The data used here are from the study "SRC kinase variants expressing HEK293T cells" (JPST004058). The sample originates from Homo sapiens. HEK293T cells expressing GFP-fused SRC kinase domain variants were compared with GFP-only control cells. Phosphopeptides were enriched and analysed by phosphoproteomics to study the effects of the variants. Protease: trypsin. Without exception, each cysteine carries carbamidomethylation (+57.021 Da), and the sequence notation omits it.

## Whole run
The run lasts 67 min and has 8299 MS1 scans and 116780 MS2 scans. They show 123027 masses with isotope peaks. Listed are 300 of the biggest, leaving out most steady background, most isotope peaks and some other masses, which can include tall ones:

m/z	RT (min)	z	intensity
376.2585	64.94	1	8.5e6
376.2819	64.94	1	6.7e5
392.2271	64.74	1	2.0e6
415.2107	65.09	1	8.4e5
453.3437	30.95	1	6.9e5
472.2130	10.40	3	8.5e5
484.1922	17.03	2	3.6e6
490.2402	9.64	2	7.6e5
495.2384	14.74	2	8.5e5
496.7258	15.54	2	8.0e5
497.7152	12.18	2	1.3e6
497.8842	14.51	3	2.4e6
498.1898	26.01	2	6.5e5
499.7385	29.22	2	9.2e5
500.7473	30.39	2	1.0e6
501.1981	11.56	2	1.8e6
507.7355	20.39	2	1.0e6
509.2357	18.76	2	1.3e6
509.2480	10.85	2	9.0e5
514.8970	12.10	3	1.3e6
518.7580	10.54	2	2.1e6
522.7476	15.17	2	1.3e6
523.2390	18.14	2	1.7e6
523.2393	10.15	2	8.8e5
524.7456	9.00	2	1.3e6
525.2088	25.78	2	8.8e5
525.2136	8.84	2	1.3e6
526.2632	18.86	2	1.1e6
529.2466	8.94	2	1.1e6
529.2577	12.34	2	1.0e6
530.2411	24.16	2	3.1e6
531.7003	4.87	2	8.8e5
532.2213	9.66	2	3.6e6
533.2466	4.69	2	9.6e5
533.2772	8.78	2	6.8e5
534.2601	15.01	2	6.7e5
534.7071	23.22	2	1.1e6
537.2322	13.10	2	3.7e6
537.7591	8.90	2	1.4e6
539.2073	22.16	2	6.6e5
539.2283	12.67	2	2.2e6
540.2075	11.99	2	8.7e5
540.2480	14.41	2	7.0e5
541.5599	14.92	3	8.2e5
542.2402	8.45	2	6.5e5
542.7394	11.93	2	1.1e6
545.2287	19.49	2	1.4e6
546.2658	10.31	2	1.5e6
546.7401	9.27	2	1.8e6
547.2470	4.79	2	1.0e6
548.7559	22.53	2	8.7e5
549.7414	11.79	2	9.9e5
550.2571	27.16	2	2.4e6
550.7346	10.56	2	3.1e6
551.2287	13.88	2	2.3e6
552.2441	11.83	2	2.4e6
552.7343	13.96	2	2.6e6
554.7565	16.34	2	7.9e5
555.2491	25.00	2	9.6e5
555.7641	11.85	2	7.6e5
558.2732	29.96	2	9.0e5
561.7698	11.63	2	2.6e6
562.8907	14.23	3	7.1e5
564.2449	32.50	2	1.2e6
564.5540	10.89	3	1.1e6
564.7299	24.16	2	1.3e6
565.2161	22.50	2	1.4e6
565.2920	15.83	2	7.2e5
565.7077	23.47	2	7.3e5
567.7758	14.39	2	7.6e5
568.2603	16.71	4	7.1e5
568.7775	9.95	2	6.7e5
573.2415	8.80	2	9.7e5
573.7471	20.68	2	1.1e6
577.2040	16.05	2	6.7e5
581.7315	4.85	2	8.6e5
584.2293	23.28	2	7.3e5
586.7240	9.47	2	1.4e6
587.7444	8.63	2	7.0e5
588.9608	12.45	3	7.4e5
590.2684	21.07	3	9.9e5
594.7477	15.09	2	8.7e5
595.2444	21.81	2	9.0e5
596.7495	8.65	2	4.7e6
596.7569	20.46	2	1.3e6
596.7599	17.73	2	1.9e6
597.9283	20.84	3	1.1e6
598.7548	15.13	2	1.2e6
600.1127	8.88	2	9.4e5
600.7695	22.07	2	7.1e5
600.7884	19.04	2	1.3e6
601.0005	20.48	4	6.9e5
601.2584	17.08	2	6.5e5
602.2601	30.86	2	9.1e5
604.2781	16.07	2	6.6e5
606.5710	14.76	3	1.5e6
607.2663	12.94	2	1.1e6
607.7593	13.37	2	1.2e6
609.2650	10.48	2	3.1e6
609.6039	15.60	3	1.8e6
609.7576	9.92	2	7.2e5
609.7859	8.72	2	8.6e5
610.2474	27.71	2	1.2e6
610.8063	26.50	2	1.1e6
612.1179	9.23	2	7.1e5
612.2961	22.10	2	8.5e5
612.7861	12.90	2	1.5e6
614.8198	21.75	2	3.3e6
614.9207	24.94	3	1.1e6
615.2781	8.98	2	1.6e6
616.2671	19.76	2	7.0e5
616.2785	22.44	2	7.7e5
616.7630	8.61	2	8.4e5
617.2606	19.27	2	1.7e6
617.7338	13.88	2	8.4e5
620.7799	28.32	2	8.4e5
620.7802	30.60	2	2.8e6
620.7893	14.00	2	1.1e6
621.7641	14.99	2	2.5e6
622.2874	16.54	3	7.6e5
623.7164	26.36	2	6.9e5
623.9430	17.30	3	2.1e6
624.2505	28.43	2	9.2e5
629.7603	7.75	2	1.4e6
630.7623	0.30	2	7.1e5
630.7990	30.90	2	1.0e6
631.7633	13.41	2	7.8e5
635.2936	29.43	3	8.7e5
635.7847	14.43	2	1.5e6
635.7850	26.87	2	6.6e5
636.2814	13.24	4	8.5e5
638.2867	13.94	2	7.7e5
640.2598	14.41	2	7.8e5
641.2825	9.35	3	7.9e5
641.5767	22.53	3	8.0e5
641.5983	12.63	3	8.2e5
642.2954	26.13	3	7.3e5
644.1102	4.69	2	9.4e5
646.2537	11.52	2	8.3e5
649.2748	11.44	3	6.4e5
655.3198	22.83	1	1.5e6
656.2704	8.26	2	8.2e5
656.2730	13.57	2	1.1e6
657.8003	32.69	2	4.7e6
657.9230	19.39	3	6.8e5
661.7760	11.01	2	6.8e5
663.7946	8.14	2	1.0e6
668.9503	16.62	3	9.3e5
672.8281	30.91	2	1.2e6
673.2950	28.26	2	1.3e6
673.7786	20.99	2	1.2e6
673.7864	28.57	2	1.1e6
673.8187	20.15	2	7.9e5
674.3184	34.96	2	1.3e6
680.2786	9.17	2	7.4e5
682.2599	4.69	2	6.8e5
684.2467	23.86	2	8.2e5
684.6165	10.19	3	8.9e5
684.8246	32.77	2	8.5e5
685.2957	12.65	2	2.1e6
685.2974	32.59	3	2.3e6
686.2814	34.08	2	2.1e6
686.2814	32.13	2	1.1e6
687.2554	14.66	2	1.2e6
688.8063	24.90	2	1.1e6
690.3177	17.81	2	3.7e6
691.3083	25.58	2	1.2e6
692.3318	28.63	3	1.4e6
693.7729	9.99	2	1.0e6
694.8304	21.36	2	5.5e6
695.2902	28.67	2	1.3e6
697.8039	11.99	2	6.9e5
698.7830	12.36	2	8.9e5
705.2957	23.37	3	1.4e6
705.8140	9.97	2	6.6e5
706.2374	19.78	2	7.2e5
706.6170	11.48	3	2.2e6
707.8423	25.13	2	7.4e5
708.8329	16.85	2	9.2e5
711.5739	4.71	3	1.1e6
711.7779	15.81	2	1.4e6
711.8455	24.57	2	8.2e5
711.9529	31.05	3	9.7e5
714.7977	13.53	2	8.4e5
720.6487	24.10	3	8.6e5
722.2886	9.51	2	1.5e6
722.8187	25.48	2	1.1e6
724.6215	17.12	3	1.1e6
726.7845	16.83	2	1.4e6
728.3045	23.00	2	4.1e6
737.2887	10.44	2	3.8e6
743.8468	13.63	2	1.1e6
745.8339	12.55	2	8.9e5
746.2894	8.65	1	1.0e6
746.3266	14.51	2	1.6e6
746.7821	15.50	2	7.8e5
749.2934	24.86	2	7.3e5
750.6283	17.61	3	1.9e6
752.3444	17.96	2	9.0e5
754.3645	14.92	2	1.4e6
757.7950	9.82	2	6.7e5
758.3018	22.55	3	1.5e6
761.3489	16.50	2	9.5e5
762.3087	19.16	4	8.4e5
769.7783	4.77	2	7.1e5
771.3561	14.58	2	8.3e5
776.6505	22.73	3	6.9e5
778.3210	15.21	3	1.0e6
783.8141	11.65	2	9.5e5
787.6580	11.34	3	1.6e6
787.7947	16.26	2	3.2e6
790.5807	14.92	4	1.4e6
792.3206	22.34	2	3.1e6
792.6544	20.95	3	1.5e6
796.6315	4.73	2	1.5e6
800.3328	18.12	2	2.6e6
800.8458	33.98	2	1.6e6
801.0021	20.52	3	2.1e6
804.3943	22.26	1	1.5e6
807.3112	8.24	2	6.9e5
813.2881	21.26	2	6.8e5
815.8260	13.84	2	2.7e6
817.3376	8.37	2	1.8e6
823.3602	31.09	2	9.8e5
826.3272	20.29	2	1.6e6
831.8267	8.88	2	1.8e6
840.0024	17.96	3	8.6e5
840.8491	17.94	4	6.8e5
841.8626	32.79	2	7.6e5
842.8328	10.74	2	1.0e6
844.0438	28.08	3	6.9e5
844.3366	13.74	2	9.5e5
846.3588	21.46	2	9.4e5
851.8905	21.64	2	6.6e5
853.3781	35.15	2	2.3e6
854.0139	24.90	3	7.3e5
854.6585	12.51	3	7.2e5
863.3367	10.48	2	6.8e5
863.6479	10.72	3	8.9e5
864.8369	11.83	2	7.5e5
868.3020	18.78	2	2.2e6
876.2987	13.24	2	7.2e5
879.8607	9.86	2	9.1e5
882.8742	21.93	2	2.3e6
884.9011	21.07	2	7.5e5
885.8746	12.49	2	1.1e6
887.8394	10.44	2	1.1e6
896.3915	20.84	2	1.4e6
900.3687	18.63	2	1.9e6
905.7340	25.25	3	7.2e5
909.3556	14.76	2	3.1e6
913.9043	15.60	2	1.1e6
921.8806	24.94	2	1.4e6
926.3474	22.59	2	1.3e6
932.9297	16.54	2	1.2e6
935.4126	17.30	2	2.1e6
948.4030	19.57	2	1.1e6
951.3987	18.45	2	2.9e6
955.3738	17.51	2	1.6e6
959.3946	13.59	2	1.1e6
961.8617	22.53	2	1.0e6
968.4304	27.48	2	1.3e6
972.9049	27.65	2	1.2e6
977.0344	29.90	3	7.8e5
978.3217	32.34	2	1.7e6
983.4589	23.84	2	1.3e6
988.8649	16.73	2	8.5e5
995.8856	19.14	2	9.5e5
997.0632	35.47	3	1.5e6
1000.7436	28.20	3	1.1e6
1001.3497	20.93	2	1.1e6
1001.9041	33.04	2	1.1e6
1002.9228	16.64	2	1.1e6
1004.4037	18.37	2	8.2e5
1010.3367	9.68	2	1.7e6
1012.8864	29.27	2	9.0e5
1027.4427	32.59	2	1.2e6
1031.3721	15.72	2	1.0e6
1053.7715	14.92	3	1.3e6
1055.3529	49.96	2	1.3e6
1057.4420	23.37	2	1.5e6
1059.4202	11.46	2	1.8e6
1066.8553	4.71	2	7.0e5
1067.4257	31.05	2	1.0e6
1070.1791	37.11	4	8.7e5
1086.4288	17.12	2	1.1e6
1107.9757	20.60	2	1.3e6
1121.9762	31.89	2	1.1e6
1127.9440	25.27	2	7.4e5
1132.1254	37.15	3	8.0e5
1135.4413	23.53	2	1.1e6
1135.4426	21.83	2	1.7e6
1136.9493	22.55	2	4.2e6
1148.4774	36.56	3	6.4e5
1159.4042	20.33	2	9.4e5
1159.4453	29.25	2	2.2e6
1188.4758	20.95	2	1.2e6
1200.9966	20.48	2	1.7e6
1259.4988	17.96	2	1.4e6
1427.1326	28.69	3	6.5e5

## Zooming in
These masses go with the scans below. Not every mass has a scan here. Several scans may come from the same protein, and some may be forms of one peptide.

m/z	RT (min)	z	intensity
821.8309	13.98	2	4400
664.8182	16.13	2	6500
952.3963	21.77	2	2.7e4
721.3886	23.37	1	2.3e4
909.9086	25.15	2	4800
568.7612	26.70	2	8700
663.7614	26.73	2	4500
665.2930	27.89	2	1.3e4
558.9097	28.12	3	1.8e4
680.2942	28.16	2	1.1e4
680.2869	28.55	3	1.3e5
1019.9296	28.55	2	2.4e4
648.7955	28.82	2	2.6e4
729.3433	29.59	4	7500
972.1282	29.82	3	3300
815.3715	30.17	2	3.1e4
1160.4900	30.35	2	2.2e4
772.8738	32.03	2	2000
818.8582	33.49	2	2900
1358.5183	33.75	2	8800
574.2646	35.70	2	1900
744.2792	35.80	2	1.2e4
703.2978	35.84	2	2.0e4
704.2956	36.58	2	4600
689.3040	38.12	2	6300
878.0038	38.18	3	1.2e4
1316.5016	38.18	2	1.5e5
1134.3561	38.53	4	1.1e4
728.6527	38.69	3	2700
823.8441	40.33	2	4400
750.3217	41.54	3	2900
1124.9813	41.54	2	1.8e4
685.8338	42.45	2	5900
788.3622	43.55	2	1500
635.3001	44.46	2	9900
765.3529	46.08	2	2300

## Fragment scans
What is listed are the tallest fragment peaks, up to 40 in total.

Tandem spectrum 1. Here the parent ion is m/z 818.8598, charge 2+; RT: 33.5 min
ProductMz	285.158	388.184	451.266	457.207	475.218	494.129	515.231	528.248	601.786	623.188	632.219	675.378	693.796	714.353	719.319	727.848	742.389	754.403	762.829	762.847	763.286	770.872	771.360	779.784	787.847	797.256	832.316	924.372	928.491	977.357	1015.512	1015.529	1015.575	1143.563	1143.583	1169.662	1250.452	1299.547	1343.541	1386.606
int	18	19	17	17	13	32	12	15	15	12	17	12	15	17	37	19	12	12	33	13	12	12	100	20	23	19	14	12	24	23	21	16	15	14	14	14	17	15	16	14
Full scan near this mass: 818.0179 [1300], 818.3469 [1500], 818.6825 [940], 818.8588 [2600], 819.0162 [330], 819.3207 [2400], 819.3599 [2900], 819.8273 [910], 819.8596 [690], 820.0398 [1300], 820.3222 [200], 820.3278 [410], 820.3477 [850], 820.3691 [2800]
Candidate sequences:
- SYY(ph)QSSVQYLYR, highly likely, 85%
- SY(ph)YQSSVQYLYR, less likely, 10%
Matched peaks for the first candidate: y3 at 451.266 | b3 at 494.129 | y10++ at 693.796 | y5 at 742.389 | y7 at 928.491 | y8 at 1015.529 | y9 at 1143.583 | b10 at 1299.547 | y10 at 1386.606

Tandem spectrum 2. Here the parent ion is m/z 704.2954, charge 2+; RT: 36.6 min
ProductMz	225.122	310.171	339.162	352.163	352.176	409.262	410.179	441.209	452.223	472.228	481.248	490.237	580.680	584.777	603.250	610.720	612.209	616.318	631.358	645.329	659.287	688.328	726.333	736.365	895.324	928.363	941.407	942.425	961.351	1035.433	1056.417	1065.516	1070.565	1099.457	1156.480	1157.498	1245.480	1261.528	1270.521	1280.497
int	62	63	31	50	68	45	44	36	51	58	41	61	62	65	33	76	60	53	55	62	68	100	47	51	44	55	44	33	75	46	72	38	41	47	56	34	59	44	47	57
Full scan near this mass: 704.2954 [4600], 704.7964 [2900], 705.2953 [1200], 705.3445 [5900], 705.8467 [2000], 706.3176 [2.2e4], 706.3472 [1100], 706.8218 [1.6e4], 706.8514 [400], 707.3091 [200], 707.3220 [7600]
Candidate sequences:
- HDVGAY(ph)MLMYK, highly likely, 95%
Matched peaks: y2 at 310.171 | b3 at 352.163 | y3 at 441.209 | y6 at 928.363 | y8 at 1056.417 | y10 at 1270.521

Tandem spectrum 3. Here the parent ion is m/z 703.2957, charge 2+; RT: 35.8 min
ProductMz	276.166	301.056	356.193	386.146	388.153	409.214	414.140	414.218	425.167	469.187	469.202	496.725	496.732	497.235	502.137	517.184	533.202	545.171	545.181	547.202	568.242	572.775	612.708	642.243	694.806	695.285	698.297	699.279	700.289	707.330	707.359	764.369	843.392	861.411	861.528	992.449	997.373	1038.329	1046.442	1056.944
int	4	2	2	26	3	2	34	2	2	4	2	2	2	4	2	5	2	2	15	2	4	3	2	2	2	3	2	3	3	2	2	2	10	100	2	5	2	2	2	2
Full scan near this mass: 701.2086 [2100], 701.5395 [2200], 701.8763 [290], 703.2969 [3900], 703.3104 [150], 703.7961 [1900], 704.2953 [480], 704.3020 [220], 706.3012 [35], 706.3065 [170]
Candidate sequences:
- Y(ph)GLMPGPSNDFK, almost certain, 99%
Matched peaks: b2 at 301.056 | a3 at 386.146 | y3 at 409.214 | b3 at 414.140 | y9++ at 496.732 | a4 at 517.184 | b4 at 545.181 | y11-H2O++ at 572.775 | b5 at 642.243 | y6 at 707.330 | y7 at 764.369 | y8-H2O at 843.392 | y8 at 861.411 | y9 at 992.449 | b9 at 997.373

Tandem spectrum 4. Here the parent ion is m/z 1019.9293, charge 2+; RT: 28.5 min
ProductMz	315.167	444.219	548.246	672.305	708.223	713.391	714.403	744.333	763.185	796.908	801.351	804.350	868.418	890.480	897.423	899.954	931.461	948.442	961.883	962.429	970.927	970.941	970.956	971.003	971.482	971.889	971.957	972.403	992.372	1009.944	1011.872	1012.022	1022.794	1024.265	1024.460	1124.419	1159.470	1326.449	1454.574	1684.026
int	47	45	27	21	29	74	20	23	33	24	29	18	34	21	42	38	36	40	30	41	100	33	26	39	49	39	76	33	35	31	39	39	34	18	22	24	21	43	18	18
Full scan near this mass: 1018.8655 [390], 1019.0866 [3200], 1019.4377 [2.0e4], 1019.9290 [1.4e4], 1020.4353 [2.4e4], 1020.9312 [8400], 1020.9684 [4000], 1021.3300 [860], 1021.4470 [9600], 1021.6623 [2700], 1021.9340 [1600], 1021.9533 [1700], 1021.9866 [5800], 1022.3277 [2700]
Candidate sequences:
- RRDEDMLY(ph)S(ph)PELAQR, highly likely, 90%
Matched peaks: b5 at 672.305 | y6 at 713.391 | precursor-H3PO4++ at 970.941 | b8 at 1159.470 | b9 at 1326.449 | b11-H3PO4 at 1454.574

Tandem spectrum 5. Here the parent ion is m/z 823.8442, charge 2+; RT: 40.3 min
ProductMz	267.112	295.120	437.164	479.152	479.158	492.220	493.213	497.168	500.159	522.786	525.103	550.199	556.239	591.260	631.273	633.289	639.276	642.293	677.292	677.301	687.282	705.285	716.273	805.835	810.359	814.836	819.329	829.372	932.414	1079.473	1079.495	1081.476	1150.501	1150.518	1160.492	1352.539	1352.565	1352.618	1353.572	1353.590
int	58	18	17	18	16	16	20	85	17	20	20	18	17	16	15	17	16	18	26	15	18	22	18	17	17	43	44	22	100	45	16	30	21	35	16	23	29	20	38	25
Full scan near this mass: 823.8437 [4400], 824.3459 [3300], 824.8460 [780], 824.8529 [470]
Candidate sequences:
- MYSDAFLNDSY(ph)LK, almost certain, 99%
Matched peaks: a2 at 267.112 | internal YSDA at 437.164 | b4-H2O at 479.158 | b4 at 497.168 | b5-H2O at 550.199 | y5-H2O at 687.282 | y5 at 705.285 | b7-H2O at 810.359 | precursor-H2O++ at 814.836 | y6 at 819.329 | y7 at 932.414 | y8 at 1079.473 | y9 at 1150.518 | y11 at 1352.565 | y11 M+1 at 1353.572

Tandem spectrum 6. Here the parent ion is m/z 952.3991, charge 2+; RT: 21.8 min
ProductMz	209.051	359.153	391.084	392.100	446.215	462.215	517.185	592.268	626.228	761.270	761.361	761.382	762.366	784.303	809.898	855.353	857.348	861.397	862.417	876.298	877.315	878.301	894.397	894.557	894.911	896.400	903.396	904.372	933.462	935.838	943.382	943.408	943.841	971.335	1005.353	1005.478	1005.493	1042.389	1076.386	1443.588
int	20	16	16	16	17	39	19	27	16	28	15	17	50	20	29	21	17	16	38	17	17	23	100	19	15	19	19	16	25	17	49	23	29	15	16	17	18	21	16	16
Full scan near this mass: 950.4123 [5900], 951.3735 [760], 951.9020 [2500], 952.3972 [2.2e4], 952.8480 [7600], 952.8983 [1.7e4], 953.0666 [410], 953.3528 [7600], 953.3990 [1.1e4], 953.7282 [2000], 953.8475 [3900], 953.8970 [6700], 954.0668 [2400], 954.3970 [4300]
Candidate sequences:
- GTEAS(ph)SGTEAATGLEGEEK, about even, 50%
- GTEASS(ph)GTEAATGLEGEEK, less likely, 20%
- GTEASSGT(ph)EAATGLEGEEK, less likely, 20%
Matched peaks for the first candidate: b4 at 359.153 | y4 at 462.215 | y7 at 761.361 | y8 at 862.417 | precursor-H3PO4++ at 903.396 | y9 at 933.462 | precursor-H2O++ at 943.382 | b10 at 971.335 | b11 at 1042.389

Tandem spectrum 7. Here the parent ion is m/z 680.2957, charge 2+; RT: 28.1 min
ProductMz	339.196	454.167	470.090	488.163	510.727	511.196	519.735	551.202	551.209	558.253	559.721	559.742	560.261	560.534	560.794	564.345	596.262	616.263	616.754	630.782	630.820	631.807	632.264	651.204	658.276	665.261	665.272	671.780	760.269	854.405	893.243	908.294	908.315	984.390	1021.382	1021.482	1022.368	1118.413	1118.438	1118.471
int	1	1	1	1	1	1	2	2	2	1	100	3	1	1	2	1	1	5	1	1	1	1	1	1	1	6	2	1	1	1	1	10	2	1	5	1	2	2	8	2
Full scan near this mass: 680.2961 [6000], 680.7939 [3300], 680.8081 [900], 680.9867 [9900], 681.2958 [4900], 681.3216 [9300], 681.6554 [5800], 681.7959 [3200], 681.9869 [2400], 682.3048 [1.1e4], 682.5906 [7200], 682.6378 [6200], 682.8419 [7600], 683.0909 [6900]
Candidate sequences:
- AGLPIY(ph)ECNSR, almost certain, 99%
Matched peaks: y7++ at 511.196 | y8-NH3++ at 551.209 | y8++ at 559.721 | y9++ at 616.263 | y5 at 665.272 | precursor-NH3++ at 671.780 | y6 at 908.294 | b8 at 984.390 | y7 at 1021.382 | y8 at 1118.438

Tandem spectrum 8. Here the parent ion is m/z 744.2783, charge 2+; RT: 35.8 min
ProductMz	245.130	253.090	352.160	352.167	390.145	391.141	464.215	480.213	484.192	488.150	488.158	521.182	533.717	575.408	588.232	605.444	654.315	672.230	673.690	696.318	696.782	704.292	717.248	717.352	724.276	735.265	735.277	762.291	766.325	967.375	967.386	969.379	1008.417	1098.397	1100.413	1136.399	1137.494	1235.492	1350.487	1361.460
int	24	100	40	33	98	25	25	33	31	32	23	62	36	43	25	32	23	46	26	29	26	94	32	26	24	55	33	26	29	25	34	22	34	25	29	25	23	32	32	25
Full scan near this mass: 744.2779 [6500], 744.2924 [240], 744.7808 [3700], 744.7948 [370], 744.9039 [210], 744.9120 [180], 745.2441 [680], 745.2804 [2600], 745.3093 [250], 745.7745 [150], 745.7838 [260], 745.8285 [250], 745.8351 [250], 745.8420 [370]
Relative to scan 2, the neutral mass is about 79.97 Da heavier. The peaks in common include that scan's b3. Shifted by that mass: that scan's y2 to 390.145, y3 to 521.182, y8 to 1136.399, y10 to 1350.487.
Candidate sequences:
- HDVGAY(ph)MLMY(ph)K, almost certain, 99%
Matched peaks: b2 at 253.090 | b3 at 352.160 | y2 at 390.145 | b5 at 480.213 | b8++ at 484.192 | internal Y(ph)ML at 488.158 | y3 at 521.182 | precursor-H2O++ at 735.277 | b8 at 967.375 | b9 at 1098.397 | y8 at 1136.399 | y10 at 1350.487

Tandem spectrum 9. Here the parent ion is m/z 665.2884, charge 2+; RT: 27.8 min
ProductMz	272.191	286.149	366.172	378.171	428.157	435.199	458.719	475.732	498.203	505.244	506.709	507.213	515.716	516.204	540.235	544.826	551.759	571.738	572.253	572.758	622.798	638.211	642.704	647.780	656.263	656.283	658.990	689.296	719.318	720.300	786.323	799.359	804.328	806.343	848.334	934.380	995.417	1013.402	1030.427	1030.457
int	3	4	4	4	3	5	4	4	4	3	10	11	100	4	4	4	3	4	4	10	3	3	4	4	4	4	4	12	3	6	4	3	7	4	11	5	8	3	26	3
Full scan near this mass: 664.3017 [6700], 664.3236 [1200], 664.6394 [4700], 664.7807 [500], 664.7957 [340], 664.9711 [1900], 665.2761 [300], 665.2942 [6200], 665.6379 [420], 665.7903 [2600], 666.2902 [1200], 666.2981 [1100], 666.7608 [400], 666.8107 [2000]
Candidate sequences:
- EGLPEDGTLY(ph)R, almost certain, 99%
Matched peaks: y8-H2O++ at 506.709 | y8-H2O++ M+1 at 507.213 | y8++ at 515.716 | y9++ at 572.253 | precursor-H2O++ at 656.283 | y5 at 689.296 | y6-H2O at 786.323 | b8 at 799.359 | y6 at 804.328 | y8-NH3 at 1013.402 | y8 at 1030.427

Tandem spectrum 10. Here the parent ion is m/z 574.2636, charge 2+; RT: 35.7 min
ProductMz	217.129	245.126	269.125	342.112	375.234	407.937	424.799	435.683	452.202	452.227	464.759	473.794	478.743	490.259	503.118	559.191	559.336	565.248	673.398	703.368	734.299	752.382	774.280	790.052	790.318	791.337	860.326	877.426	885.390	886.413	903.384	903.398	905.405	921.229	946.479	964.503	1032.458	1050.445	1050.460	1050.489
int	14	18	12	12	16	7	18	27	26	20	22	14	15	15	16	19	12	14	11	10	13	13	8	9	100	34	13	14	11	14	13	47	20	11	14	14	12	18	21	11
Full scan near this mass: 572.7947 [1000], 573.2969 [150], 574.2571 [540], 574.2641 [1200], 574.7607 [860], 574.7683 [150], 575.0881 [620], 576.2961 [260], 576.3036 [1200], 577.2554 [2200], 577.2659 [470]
Candidate sequences:
- PFIGY(ph)DSLR, almost certain, 99%
Matched peaks: a2 at 217.129 | b2 at 245.126 | y3 at 375.234 | y7++ at 452.202 | y4 at 490.259 | internal GY(ph)DS at 503.118 | precursor-H2O++ at 565.248 | y6 at 790.318 | b7 at 860.326 | y7-H2O at 885.390 | y7 at 903.398 | y8-H2O at 1032.458 | y8 at 1050.460

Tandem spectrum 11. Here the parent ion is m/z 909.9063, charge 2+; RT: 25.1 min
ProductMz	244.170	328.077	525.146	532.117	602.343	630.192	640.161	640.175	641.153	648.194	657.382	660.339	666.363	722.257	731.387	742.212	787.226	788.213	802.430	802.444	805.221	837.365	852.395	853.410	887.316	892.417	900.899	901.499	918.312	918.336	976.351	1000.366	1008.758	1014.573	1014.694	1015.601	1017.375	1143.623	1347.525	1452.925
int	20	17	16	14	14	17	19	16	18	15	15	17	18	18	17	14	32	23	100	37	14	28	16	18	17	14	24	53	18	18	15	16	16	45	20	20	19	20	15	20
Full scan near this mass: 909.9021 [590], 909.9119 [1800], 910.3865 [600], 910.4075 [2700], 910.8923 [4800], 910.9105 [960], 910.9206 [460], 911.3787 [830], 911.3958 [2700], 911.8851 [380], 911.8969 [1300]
Candidate sequences:
- DY(ph)ESTEIVAEETKPK, highly likely, 95%
Matched peaks: y2 at 244.170 | y5 at 602.343 | y12++ at 666.363 | y6 at 731.387 | b6-H2O at 787.226 | y7 at 802.430 | b6 at 805.221 | y14++ at 852.395 | precursor-H2O++ at 900.899 | y8 at 901.499 | b7 at 918.312 | y9 at 1014.573 | b8 at 1017.375 | y10 at 1143.623

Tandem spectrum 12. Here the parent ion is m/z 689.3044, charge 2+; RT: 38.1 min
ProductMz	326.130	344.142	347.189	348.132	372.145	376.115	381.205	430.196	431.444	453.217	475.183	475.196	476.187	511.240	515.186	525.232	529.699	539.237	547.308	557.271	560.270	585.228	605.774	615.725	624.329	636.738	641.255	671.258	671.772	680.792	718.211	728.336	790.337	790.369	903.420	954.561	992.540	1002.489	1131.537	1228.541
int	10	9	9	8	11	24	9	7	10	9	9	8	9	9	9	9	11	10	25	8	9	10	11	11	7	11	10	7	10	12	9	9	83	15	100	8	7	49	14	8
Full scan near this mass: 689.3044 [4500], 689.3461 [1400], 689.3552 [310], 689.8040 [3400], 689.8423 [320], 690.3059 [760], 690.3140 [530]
Candidate sequences:
- MDEVLY(ph)SIAEK, almost certain, 99%
Matched peaks: internal DEV at 344.142 | y3 at 347.189 | b3 at 376.115 | b4 at 475.183 | internal Y(ph)SIA at 515.186 | y5 at 547.308 | y9-H2O++ at 557.271 | internal EVLY(ph) at 585.228 | precursor-NH3++ at 680.792 | y6 at 790.337 | y7 at 903.420 | y8 at 1002.489 | y9 at 1131.537 | y10-H2O at 1228.541

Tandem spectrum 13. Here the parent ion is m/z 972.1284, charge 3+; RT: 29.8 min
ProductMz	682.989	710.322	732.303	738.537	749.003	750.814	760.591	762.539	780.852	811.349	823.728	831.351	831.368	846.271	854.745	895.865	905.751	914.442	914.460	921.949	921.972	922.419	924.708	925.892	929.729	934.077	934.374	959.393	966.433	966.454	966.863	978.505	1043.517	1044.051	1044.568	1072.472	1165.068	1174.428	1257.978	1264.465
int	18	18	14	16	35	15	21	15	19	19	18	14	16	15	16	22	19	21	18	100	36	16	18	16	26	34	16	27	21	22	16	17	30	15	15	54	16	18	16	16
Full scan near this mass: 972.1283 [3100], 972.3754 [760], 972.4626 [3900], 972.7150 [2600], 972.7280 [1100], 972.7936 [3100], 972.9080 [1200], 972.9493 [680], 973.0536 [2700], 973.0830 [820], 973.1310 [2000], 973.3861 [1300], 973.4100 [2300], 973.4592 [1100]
Candidate sequences:
- EAEEEELEIPPQY(ph)QAGGSGIHRPVAK, about even, 55%
- EAEEEELEIPPQYQAGGS(ph)GIHRPVAK, less likely, 5%
Matched peaks for the first candidate: y17++ at 921.949 | b8 at 959.393 | precursor-NH3+++ at 966.454 | y18++ at 978.505 | b9 at 1072.472

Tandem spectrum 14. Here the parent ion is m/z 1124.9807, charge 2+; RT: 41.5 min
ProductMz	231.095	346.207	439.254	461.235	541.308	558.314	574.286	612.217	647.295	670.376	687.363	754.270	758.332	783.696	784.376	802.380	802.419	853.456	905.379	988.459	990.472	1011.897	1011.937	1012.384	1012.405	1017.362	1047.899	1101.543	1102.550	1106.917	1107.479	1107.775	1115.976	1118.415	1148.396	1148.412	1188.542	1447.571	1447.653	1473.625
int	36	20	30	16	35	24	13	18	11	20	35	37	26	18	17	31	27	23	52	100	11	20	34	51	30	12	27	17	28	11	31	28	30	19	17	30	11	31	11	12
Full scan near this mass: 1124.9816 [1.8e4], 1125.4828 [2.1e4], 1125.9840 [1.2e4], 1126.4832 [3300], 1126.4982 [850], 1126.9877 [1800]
Candidate sequences:
- LLTETEDWLY(ph)EEGEDQAK, almost certain, 99%
Matched peaks: internal TE at 231.095 | y3 at 346.207 | b4-H2O at 439.254 | y4 at 461.235 | b5 at 558.314 | y6 at 647.295 | b6 at 687.363 | y7-H2O at 758.332 | b7-H2O at 784.376 | b7 at 802.380 | y8 at 905.379 | b8 at 988.459 | y16++ at 1011.897 | y16++ M+1 at 1012.405 | b9 at 1101.543 | precursor-H2O++ at 1115.976 | y9 at 1148.412 | y11 at 1447.571 | b11 at 1473.625

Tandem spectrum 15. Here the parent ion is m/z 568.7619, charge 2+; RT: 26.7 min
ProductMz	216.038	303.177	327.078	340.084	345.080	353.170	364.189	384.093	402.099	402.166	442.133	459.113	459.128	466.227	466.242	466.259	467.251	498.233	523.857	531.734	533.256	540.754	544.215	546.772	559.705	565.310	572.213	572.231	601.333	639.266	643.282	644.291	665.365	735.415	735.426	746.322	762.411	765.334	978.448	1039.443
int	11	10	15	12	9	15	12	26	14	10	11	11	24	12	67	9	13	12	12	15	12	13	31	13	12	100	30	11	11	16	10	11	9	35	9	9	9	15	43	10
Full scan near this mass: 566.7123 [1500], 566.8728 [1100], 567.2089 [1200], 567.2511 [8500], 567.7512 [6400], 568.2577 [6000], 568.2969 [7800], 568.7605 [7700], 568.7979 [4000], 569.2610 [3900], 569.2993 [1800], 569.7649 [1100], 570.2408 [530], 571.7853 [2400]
Candidate sequences:
- GTY(ph)GIVYAGR, almost certain, 99%
Matched peaks: y3 at 303.177 | b3-H2O at 384.093 | b4 at 459.128 | y4 at 466.242 | y9-NH3++ at 531.734 | a5 at 544.215 | y5 at 565.310 | b5 at 572.213 | y7 at 735.415 | y8 at 978.448

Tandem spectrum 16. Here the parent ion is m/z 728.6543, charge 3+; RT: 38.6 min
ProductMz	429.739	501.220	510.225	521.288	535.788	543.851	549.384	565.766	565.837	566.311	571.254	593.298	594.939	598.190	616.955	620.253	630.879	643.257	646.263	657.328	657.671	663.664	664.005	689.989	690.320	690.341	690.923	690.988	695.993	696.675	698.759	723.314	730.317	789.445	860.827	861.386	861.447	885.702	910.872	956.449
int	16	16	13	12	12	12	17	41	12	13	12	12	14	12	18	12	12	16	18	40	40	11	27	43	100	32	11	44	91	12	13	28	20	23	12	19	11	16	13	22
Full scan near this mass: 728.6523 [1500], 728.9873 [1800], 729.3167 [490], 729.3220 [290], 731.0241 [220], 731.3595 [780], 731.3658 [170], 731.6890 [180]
Candidate sequences:
- THDHQLES(ph)SLS(ph)PVEVFAK, less likely, 30%
- THDHQLESS(ph)LS(ph)PVEVFAK, less likely, 25%
Matched peaks for the first candidate: y8-H3PO4++ at 429.739 | b10-H3PO4++ at 565.766 | precursor-H3PO4+++ at 695.993 | y7 at 789.445 | b14++ at 860.827 | b7 at 861.386 | y8 at 956.449

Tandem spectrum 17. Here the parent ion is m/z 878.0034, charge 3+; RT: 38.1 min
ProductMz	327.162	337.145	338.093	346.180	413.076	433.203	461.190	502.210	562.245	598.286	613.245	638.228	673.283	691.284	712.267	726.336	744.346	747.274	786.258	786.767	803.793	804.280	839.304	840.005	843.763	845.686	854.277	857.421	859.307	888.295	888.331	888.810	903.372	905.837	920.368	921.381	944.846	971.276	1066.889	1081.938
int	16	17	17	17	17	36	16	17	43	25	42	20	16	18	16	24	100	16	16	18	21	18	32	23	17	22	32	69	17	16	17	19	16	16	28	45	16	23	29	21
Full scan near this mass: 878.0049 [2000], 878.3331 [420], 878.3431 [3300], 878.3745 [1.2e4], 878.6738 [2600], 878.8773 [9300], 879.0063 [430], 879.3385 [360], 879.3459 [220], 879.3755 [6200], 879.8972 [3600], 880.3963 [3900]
Candidate sequences:
- GDSIEEILADS(ph)EDEEDNEEEER, highly likely, 90%
Matched peaks: y5-H2O++ at 337.145 | y3 at 433.203 | b5 at 502.210 | y4 at 562.245 | b6-H2O at 613.245 | y10-H2O++ at 638.228 | y5-H2O at 673.283 | y5 at 691.284 | b7-H2O at 726.336 | b7 at 744.346 | y12-H2O++ at 786.258 | y13-H3PO4++ at 803.793 | y14-H3PO4++ at 839.304 | y13-H2O++ at 843.763 | b8 at 857.421 | y14++ at 888.295 | y7 at 920.368 | y15++ at 944.846

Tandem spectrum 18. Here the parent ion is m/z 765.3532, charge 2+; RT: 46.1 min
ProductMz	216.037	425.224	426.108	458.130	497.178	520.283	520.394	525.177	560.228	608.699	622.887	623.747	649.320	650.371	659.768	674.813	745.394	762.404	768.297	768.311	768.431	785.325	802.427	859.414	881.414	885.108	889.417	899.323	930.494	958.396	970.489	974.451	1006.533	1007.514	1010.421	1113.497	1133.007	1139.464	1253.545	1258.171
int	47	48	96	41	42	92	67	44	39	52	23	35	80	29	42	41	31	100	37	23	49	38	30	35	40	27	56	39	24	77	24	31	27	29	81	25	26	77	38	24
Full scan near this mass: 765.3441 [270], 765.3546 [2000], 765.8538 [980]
Candidate sequences:
- (pyro)-QAY(ph)VDKLEELMK, almost certain, 99%
Matched peaks: b3 at 426.108 | internal Y(ph)VD at 458.130 | a4 at 497.178 | y4 at 520.283 | b4 at 525.177 | y5 at 649.320 | y6-NH3 at 745.394 | y6 at 762.404 | b6 at 768.297 | b8 at 1010.421 | b9 at 1139.464

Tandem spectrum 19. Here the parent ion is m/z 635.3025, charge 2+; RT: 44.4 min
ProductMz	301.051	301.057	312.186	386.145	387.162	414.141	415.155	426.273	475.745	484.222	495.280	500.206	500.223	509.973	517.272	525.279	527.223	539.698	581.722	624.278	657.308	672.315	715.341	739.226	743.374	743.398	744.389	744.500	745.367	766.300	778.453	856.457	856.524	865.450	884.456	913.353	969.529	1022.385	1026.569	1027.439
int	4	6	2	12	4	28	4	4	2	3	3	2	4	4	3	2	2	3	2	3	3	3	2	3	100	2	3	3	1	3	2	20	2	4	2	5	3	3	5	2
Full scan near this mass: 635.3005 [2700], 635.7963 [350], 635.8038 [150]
Candidate sequences:
- Y(ph)GLLPESWPK, almost certain, 99%
Matched peaks: b2 at 301.057 | a3 at 386.145 | b3 at 414.141 | y4 at 517.272 | b4 at 527.223 | b5 at 624.278 | y6 at 743.374 | y7 at 856.457 | y8 at 969.529 | y9 at 1026.569

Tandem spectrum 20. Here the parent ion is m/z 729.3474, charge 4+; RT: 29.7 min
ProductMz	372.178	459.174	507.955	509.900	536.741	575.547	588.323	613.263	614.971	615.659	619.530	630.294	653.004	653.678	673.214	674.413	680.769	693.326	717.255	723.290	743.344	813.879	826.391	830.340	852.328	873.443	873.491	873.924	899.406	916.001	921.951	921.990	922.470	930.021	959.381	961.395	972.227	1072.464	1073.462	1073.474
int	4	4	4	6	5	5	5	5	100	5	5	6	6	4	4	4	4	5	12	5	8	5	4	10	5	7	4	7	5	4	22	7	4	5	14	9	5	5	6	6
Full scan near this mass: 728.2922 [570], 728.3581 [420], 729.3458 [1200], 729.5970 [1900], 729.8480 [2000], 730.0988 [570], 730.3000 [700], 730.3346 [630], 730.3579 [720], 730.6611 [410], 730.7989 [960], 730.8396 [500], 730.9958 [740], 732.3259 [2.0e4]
Candidate sequences:
- EAEEEELEIPPQY(ph)QAGGSGIHRPVAK, about even, 50%
- EAEEEELEIPPQYQAGGS(ph)GIHRPVAK, less likely, 5%
Matched peaks for the first candidate: internal EEL at 372.178 | b4 at 459.174 | y17+++ at 614.971 | b6 at 717.255 | b7 at 830.340 | y17++ at 921.951 | b8 at 959.381 | b9 at 1072.464 | b9 M+1 at 1073.462 | b9 M+1 at 1073.474

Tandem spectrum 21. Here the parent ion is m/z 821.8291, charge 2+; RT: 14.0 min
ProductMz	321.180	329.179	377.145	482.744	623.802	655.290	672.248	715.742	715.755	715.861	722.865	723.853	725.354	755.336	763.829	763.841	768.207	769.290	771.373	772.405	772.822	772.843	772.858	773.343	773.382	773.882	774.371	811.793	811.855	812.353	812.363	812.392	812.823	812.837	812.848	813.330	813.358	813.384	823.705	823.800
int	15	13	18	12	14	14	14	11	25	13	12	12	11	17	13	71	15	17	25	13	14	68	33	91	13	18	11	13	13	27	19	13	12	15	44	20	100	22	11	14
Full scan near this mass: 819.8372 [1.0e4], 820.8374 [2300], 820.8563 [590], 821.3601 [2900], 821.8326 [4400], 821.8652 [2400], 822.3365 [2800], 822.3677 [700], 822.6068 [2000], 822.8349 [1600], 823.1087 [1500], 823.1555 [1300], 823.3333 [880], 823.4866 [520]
Candidate sequences: none found

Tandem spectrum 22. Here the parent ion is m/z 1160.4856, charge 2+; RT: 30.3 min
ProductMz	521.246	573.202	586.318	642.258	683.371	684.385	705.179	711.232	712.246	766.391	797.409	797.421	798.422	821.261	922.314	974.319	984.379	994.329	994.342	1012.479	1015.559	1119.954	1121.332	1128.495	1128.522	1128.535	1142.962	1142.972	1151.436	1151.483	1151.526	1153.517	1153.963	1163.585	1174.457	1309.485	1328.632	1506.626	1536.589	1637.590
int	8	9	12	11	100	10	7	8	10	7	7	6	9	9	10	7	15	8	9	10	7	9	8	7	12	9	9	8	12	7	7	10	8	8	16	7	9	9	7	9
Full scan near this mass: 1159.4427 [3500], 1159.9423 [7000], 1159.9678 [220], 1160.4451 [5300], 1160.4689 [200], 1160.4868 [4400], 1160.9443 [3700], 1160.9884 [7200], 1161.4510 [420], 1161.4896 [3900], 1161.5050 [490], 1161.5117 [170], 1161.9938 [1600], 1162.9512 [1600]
Candidate sequences:
- SLEY(ph)CSTASIDSENPPDLNK, more likely than not, 75%
- SLEYCS(ph)TASIDSENPPDLNK, less likely, 5%
- S(ph)LEYCSTASIDSENPPDLNK, less likely, 5%
Matched peaks for the first candidate: b4 at 573.202 | y5 at 586.318 | y6 at 683.371 | y7 at 797.421 | b8-H2O at 974.319 | y10 at 1128.522 | precursor-H2O++ at 1151.483 | b10-H2O at 1174.457 | y12 at 1328.632 | b14 at 1637.590

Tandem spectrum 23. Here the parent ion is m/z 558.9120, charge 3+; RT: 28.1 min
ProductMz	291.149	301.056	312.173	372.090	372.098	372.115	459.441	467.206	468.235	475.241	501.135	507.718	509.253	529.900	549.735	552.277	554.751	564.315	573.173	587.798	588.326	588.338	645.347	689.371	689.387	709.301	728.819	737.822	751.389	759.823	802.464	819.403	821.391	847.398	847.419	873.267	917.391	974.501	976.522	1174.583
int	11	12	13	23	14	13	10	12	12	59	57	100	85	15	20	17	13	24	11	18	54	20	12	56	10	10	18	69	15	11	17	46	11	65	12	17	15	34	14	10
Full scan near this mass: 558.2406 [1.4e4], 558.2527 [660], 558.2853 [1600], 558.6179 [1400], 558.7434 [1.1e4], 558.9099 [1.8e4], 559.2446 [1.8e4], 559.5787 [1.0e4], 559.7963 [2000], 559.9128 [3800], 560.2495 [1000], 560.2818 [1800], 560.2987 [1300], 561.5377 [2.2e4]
Candidate sequences:
- AEGY(ph)AEGDLTLYHR, almost certain, 99%
Matched peaks: internal GY(ph) at 301.056 | y2 at 312.173 | internal GY(ph)A at 372.098 | y3 at 475.241 | b4 at 501.135 | y9++ at 552.277 | y10++ at 587.798 | y4 at 588.326 | y5 at 689.371 | y11++ at 709.301 | y12-H2O++ at 728.819 | y12++ at 737.822 | y6 at 802.464 | b8 at 873.267 | y8 at 974.501 | y10 at 1174.583

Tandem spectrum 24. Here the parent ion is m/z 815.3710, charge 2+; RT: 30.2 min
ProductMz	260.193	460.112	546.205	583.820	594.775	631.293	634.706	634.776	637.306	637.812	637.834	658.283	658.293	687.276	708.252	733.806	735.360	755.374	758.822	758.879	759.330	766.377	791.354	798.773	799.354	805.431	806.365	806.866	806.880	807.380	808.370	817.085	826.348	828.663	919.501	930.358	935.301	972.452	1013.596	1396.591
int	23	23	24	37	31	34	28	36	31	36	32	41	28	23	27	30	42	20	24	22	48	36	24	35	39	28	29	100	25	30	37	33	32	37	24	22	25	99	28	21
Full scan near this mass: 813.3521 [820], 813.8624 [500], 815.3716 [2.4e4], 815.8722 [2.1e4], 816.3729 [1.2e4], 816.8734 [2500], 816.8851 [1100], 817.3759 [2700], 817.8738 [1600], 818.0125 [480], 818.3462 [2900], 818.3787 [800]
Candidate sequences:
- LY(ph)STIRPY(ph)LESK, more likely than not, 65%
- LY(ph)S(ph)TIRPYLESK, less likely, 10%
- LYS(ph)TIRPY(ph)LESK, less likely, 5%
Matched peaks for the first candidate: y10++ at 637.306 | y10++ M+1 at 637.812 | b5 at 658.283 | b11-NH3++ at 733.806 | y11++ at 758.822 | precursor-H3PO4++ at 766.377 | precursor-H2O++ at 806.365 | y7 at 972.452 | b10 at 1396.591

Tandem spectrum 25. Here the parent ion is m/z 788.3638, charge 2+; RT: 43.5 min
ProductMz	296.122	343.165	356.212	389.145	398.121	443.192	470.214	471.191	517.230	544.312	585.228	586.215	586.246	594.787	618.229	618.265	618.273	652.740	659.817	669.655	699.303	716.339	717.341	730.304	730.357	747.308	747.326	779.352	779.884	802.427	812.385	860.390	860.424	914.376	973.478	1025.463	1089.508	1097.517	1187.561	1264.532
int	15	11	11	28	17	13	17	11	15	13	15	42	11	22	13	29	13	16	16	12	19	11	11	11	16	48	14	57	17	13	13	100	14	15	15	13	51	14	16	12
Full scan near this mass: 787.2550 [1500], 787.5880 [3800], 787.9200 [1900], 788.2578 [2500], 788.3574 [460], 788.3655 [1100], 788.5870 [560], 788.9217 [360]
Candidate sequences:
- QEMVDIIETVY(ph)R, almost certain, 99%
Matched peaks: b3 at 389.145 | b4-H2O at 470.214 | b4-NH3 at 471.191 | b5-H2O at 585.228 | b5-NH3 at 586.215 | y4 at 618.265 | y10++ at 659.817 | b6-NH3 at 699.303 | b6 at 716.339 | y5 at 747.308 | precursor-H2O++ at 779.352 | b7-NH3 at 812.385 | y6 at 860.390 | y7 at 973.478 | y9 at 1187.561

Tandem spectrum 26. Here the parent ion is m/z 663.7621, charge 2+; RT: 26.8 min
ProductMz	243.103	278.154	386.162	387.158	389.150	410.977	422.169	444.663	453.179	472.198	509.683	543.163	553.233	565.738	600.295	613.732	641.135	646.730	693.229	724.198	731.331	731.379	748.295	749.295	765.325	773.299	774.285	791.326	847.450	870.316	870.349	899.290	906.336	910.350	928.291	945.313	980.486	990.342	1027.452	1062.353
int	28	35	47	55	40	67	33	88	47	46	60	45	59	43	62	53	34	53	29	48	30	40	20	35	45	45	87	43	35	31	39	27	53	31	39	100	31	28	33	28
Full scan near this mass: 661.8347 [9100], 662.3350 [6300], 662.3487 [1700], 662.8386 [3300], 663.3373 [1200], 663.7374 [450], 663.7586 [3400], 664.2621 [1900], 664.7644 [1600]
Candidate sequences: none found

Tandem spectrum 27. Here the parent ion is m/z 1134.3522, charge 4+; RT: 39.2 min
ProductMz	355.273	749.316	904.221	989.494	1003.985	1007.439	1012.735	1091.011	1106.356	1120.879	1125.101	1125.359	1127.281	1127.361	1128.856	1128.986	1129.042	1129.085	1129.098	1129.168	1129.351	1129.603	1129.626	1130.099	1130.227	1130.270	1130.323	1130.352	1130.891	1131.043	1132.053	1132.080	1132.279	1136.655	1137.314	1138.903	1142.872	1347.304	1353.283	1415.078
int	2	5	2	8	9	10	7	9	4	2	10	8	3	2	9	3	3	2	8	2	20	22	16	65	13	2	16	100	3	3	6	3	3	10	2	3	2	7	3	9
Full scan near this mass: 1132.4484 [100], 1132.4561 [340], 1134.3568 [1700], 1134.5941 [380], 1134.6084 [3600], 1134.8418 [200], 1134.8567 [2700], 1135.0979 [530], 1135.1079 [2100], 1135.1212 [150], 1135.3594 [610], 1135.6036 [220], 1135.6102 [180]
Candidate sequences: unidentified

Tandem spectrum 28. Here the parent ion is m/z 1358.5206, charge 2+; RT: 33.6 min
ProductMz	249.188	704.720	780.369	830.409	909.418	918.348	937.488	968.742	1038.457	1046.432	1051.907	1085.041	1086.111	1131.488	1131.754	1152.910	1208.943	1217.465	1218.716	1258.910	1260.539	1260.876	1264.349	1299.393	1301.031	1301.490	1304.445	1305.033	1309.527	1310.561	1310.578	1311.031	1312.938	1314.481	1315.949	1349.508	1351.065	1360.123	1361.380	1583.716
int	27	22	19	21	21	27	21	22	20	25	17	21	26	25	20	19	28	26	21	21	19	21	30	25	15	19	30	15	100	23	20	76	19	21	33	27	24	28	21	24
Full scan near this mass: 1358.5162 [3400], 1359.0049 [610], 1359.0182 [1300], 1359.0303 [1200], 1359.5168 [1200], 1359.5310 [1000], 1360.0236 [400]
Candidate sequences:
- ALDIS(ph)LSS(ph)GEEDEGDEEDSTAGTTK, less likely, 25%
- ALDIS(ph)LS(ph)SGEEDEGDEEDSTAGTTK, less likely, 25%
- ALDISLS(ph)S(ph)GEEDEGDEEDSTAGTTK, less likely, 10%
Matched peaks for the first candidate: b7 at 780.369 | y9 at 909.418 | y10 at 1038.457 | y22++ at 1208.943 | y23-H3PO4++ at 1217.465 | precursor-H3PO4++ at 1309.527 | y24-NH3++ at 1314.481 | precursor-H2O++ at 1349.508

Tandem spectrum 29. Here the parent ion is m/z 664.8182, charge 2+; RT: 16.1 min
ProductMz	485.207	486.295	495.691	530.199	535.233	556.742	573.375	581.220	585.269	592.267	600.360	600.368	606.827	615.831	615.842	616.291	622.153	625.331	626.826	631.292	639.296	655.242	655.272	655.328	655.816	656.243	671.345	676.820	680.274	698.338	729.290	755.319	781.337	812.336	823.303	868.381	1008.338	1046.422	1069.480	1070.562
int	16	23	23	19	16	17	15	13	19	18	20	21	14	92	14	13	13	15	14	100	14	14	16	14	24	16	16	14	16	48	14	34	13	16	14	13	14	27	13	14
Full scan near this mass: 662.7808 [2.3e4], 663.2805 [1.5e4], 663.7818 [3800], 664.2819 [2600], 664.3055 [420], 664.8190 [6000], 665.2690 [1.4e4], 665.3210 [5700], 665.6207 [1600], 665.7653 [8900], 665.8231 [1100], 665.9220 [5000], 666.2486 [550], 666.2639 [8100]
Candidate sequences: none found

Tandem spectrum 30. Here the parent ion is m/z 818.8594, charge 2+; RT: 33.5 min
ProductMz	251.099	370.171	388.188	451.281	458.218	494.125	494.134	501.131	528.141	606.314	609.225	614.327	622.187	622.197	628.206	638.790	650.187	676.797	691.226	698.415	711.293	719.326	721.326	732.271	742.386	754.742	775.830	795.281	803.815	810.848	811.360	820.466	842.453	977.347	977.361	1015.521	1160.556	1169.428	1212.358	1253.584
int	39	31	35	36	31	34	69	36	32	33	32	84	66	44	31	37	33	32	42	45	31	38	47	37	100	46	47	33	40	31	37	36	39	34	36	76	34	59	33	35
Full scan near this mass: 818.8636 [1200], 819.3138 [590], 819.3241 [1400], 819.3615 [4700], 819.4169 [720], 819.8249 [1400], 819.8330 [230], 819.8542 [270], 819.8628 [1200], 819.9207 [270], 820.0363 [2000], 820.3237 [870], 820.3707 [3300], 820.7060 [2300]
Same precursor as scan 1 and at about the same time. Recurring here: scan 1's b3, y5 and y8.
Candidate sequences:
- SYY(ph)QSSVQYLYR, more likely than not, 80%
- SY(ph)YQSSVQYLYR, less likely, 5%
Matched peaks for the first candidate: b2 at 251.099 | b3 at 494.134 | y4 at 614.327 | b4 at 622.187 | y5 at 742.386 | y8 at 1015.521 | b9-NH3 at 1169.428

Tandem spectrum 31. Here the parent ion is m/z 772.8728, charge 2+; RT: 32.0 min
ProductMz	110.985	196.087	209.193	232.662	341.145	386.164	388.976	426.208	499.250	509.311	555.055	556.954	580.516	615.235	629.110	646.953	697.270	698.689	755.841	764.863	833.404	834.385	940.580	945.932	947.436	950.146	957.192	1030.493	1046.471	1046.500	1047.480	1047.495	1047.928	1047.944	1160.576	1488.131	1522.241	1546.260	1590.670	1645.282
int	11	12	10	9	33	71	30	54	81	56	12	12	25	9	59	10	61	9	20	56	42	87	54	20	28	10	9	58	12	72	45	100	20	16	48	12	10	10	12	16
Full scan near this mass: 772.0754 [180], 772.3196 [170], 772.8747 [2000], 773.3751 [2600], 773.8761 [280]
Candidate sequences:
- GDNVLVNTY(ph)SGVVK, about even, 60%
Matched peaks: b4 at 386.164 | b5 at 499.250 | y8 at 947.436 | y9 at 1046.500

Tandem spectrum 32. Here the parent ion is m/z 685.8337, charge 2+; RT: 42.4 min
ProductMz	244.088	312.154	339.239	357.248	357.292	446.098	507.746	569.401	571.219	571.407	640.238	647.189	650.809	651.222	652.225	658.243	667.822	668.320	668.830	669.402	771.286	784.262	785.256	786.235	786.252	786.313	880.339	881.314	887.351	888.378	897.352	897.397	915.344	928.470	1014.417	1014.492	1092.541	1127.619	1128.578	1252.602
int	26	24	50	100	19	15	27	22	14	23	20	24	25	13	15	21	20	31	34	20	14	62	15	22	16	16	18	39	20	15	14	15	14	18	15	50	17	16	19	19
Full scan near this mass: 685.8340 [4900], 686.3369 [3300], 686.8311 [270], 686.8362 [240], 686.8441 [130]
Candidate sequences:
- ENLSY(ph)DLVPLK, highly likely, 95%
Matched peaks: b2 at 244.088 | y3-H2O at 339.239 | y3 at 357.248 | y8++ at 507.746 | y5 at 569.401 | b6-H2O at 784.262 | a7 at 887.351 | b7 at 915.344 | b8 at 1014.417 | y8 at 1014.492

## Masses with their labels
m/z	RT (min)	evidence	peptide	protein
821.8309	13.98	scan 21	no label	-
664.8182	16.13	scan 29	no label	-
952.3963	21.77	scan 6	GTEAS(ph)SGTEAATGLEGEEK (site uncertain)	FTSJ3
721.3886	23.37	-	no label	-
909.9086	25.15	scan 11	DY(ph)ESTEIVAEETKPK	AKAP5
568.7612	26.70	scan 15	GTY(ph)GIVYAGR	MAP3K15 (or a close relative)
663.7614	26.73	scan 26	no label	-
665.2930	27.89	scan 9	EGLPEDGTLY(ph)R	GTF3C2
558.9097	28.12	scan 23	AEGY(ph)AEGDLTLYHR	FTSJ3
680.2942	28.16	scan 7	AGLPIY(ph)ECNSR	SUV39H1
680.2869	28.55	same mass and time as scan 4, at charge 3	RRDEDMLY(ph)S(ph)PELAQR	WBP11
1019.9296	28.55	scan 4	RRDEDMLY(ph)S(ph)PELAQR	WBP11
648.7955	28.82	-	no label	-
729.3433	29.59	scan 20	EAEEEELEIPPQY(ph)QAGGSGIHRPVAK (uncertain)	RRP12, if the peptide is right
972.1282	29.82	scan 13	EAEEEELEIPPQY(ph)QAGGSGIHRPVAK (uncertain)	RRP12, if the peptide is right
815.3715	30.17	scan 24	LY(ph)STIRPY(ph)LESK (uncertain)	RRP12, if the peptide is right
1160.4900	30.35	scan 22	SLEY(ph)CSTASIDSENPPDLNK (site uncertain)	PRKDC
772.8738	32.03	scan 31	GDNVLVNTY(ph)SGVVK (uncertain)	MAP3K15, if the peptide is right
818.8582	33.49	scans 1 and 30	SYY(ph)QSSVQYLYR (site uncertain)	DNAAF5
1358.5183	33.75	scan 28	ALDIS(ph)LSS(ph)GEEDEGDEEDSTAGTTK (only a guess)	FTSJ3, if the peptide is right
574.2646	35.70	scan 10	PFIGY(ph)DSLR	DDHD1
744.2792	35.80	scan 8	HDVGAY(ph)MLMY(ph)K	PRKDC
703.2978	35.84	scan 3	Y(ph)GLMPGPSNDFK	ZBTB10
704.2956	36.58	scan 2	HDVGAY(ph)MLMYK	PRKDC
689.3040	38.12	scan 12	MDEVLY(ph)SIAEK	TXNL4A
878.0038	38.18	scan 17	GDSIEEILADS(ph)EDEEDNEEEER	RRP12
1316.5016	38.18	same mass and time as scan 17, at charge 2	GDSIEEILADS(ph)EDEEDNEEEER	RRP12
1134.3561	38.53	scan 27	no label	-
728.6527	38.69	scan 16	THDHQLES(ph)SLS(ph)PVEVFAK (only a guess)	DSN1, if the peptide is right
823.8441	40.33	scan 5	MYSDAFLNDSY(ph)LK	STAG2 (or a close relative)
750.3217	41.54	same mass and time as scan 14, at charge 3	LLTETEDWLY(ph)EEGEDQAK	HSPH1
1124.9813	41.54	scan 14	LLTETEDWLY(ph)EEGEDQAK	HSPH1
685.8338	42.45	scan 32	ENLSY(ph)DLVPLK	HSPH1
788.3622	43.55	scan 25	QEMVDIIETVY(ph)R	TXNL4A
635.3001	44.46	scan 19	Y(ph)GLLPESWPK	ZBTB10
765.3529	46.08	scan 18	(pyro)-QAY(ph)VDKLEELMK	HSPH1

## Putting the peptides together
- Scans 2, 8 and 22: 2 peptides of DNA-dependent protein kinase catalytic subunit (PRKDC, P78527). These scans cover residues 3010-3029 and 3850-3860 of its 4128 residues.
- Scans 3 and 19: 2 peptides of Zinc finger and BTB domain-containing protein 10 (ZBTB10, Q96DT7). These scans cover residues 661-672 and 697-706 of its 871 residues.
- Scans 6 and 23: 2 peptides of pre-rRNA 2'-O-ribose RNA methyltransferase FTSJ3 (FTSJ3, Q8IY81). These scans cover residues 238-251 and 594-612 of its 847 residues. Scan 28 may belong here too.
- Scans 12 and 25: 2 peptides of Thioredoxin-like protein 4A (TXNL4A, P83876). These scans cover residues 41-51 and 110-121 of its 142 residues.
- Scans 14, 18 and 32: 3 peptides of Heat shock protein 105 kDa (HSPH1, Q92598). These scans cover residues 85-95 and 668-697 of its 858 residues.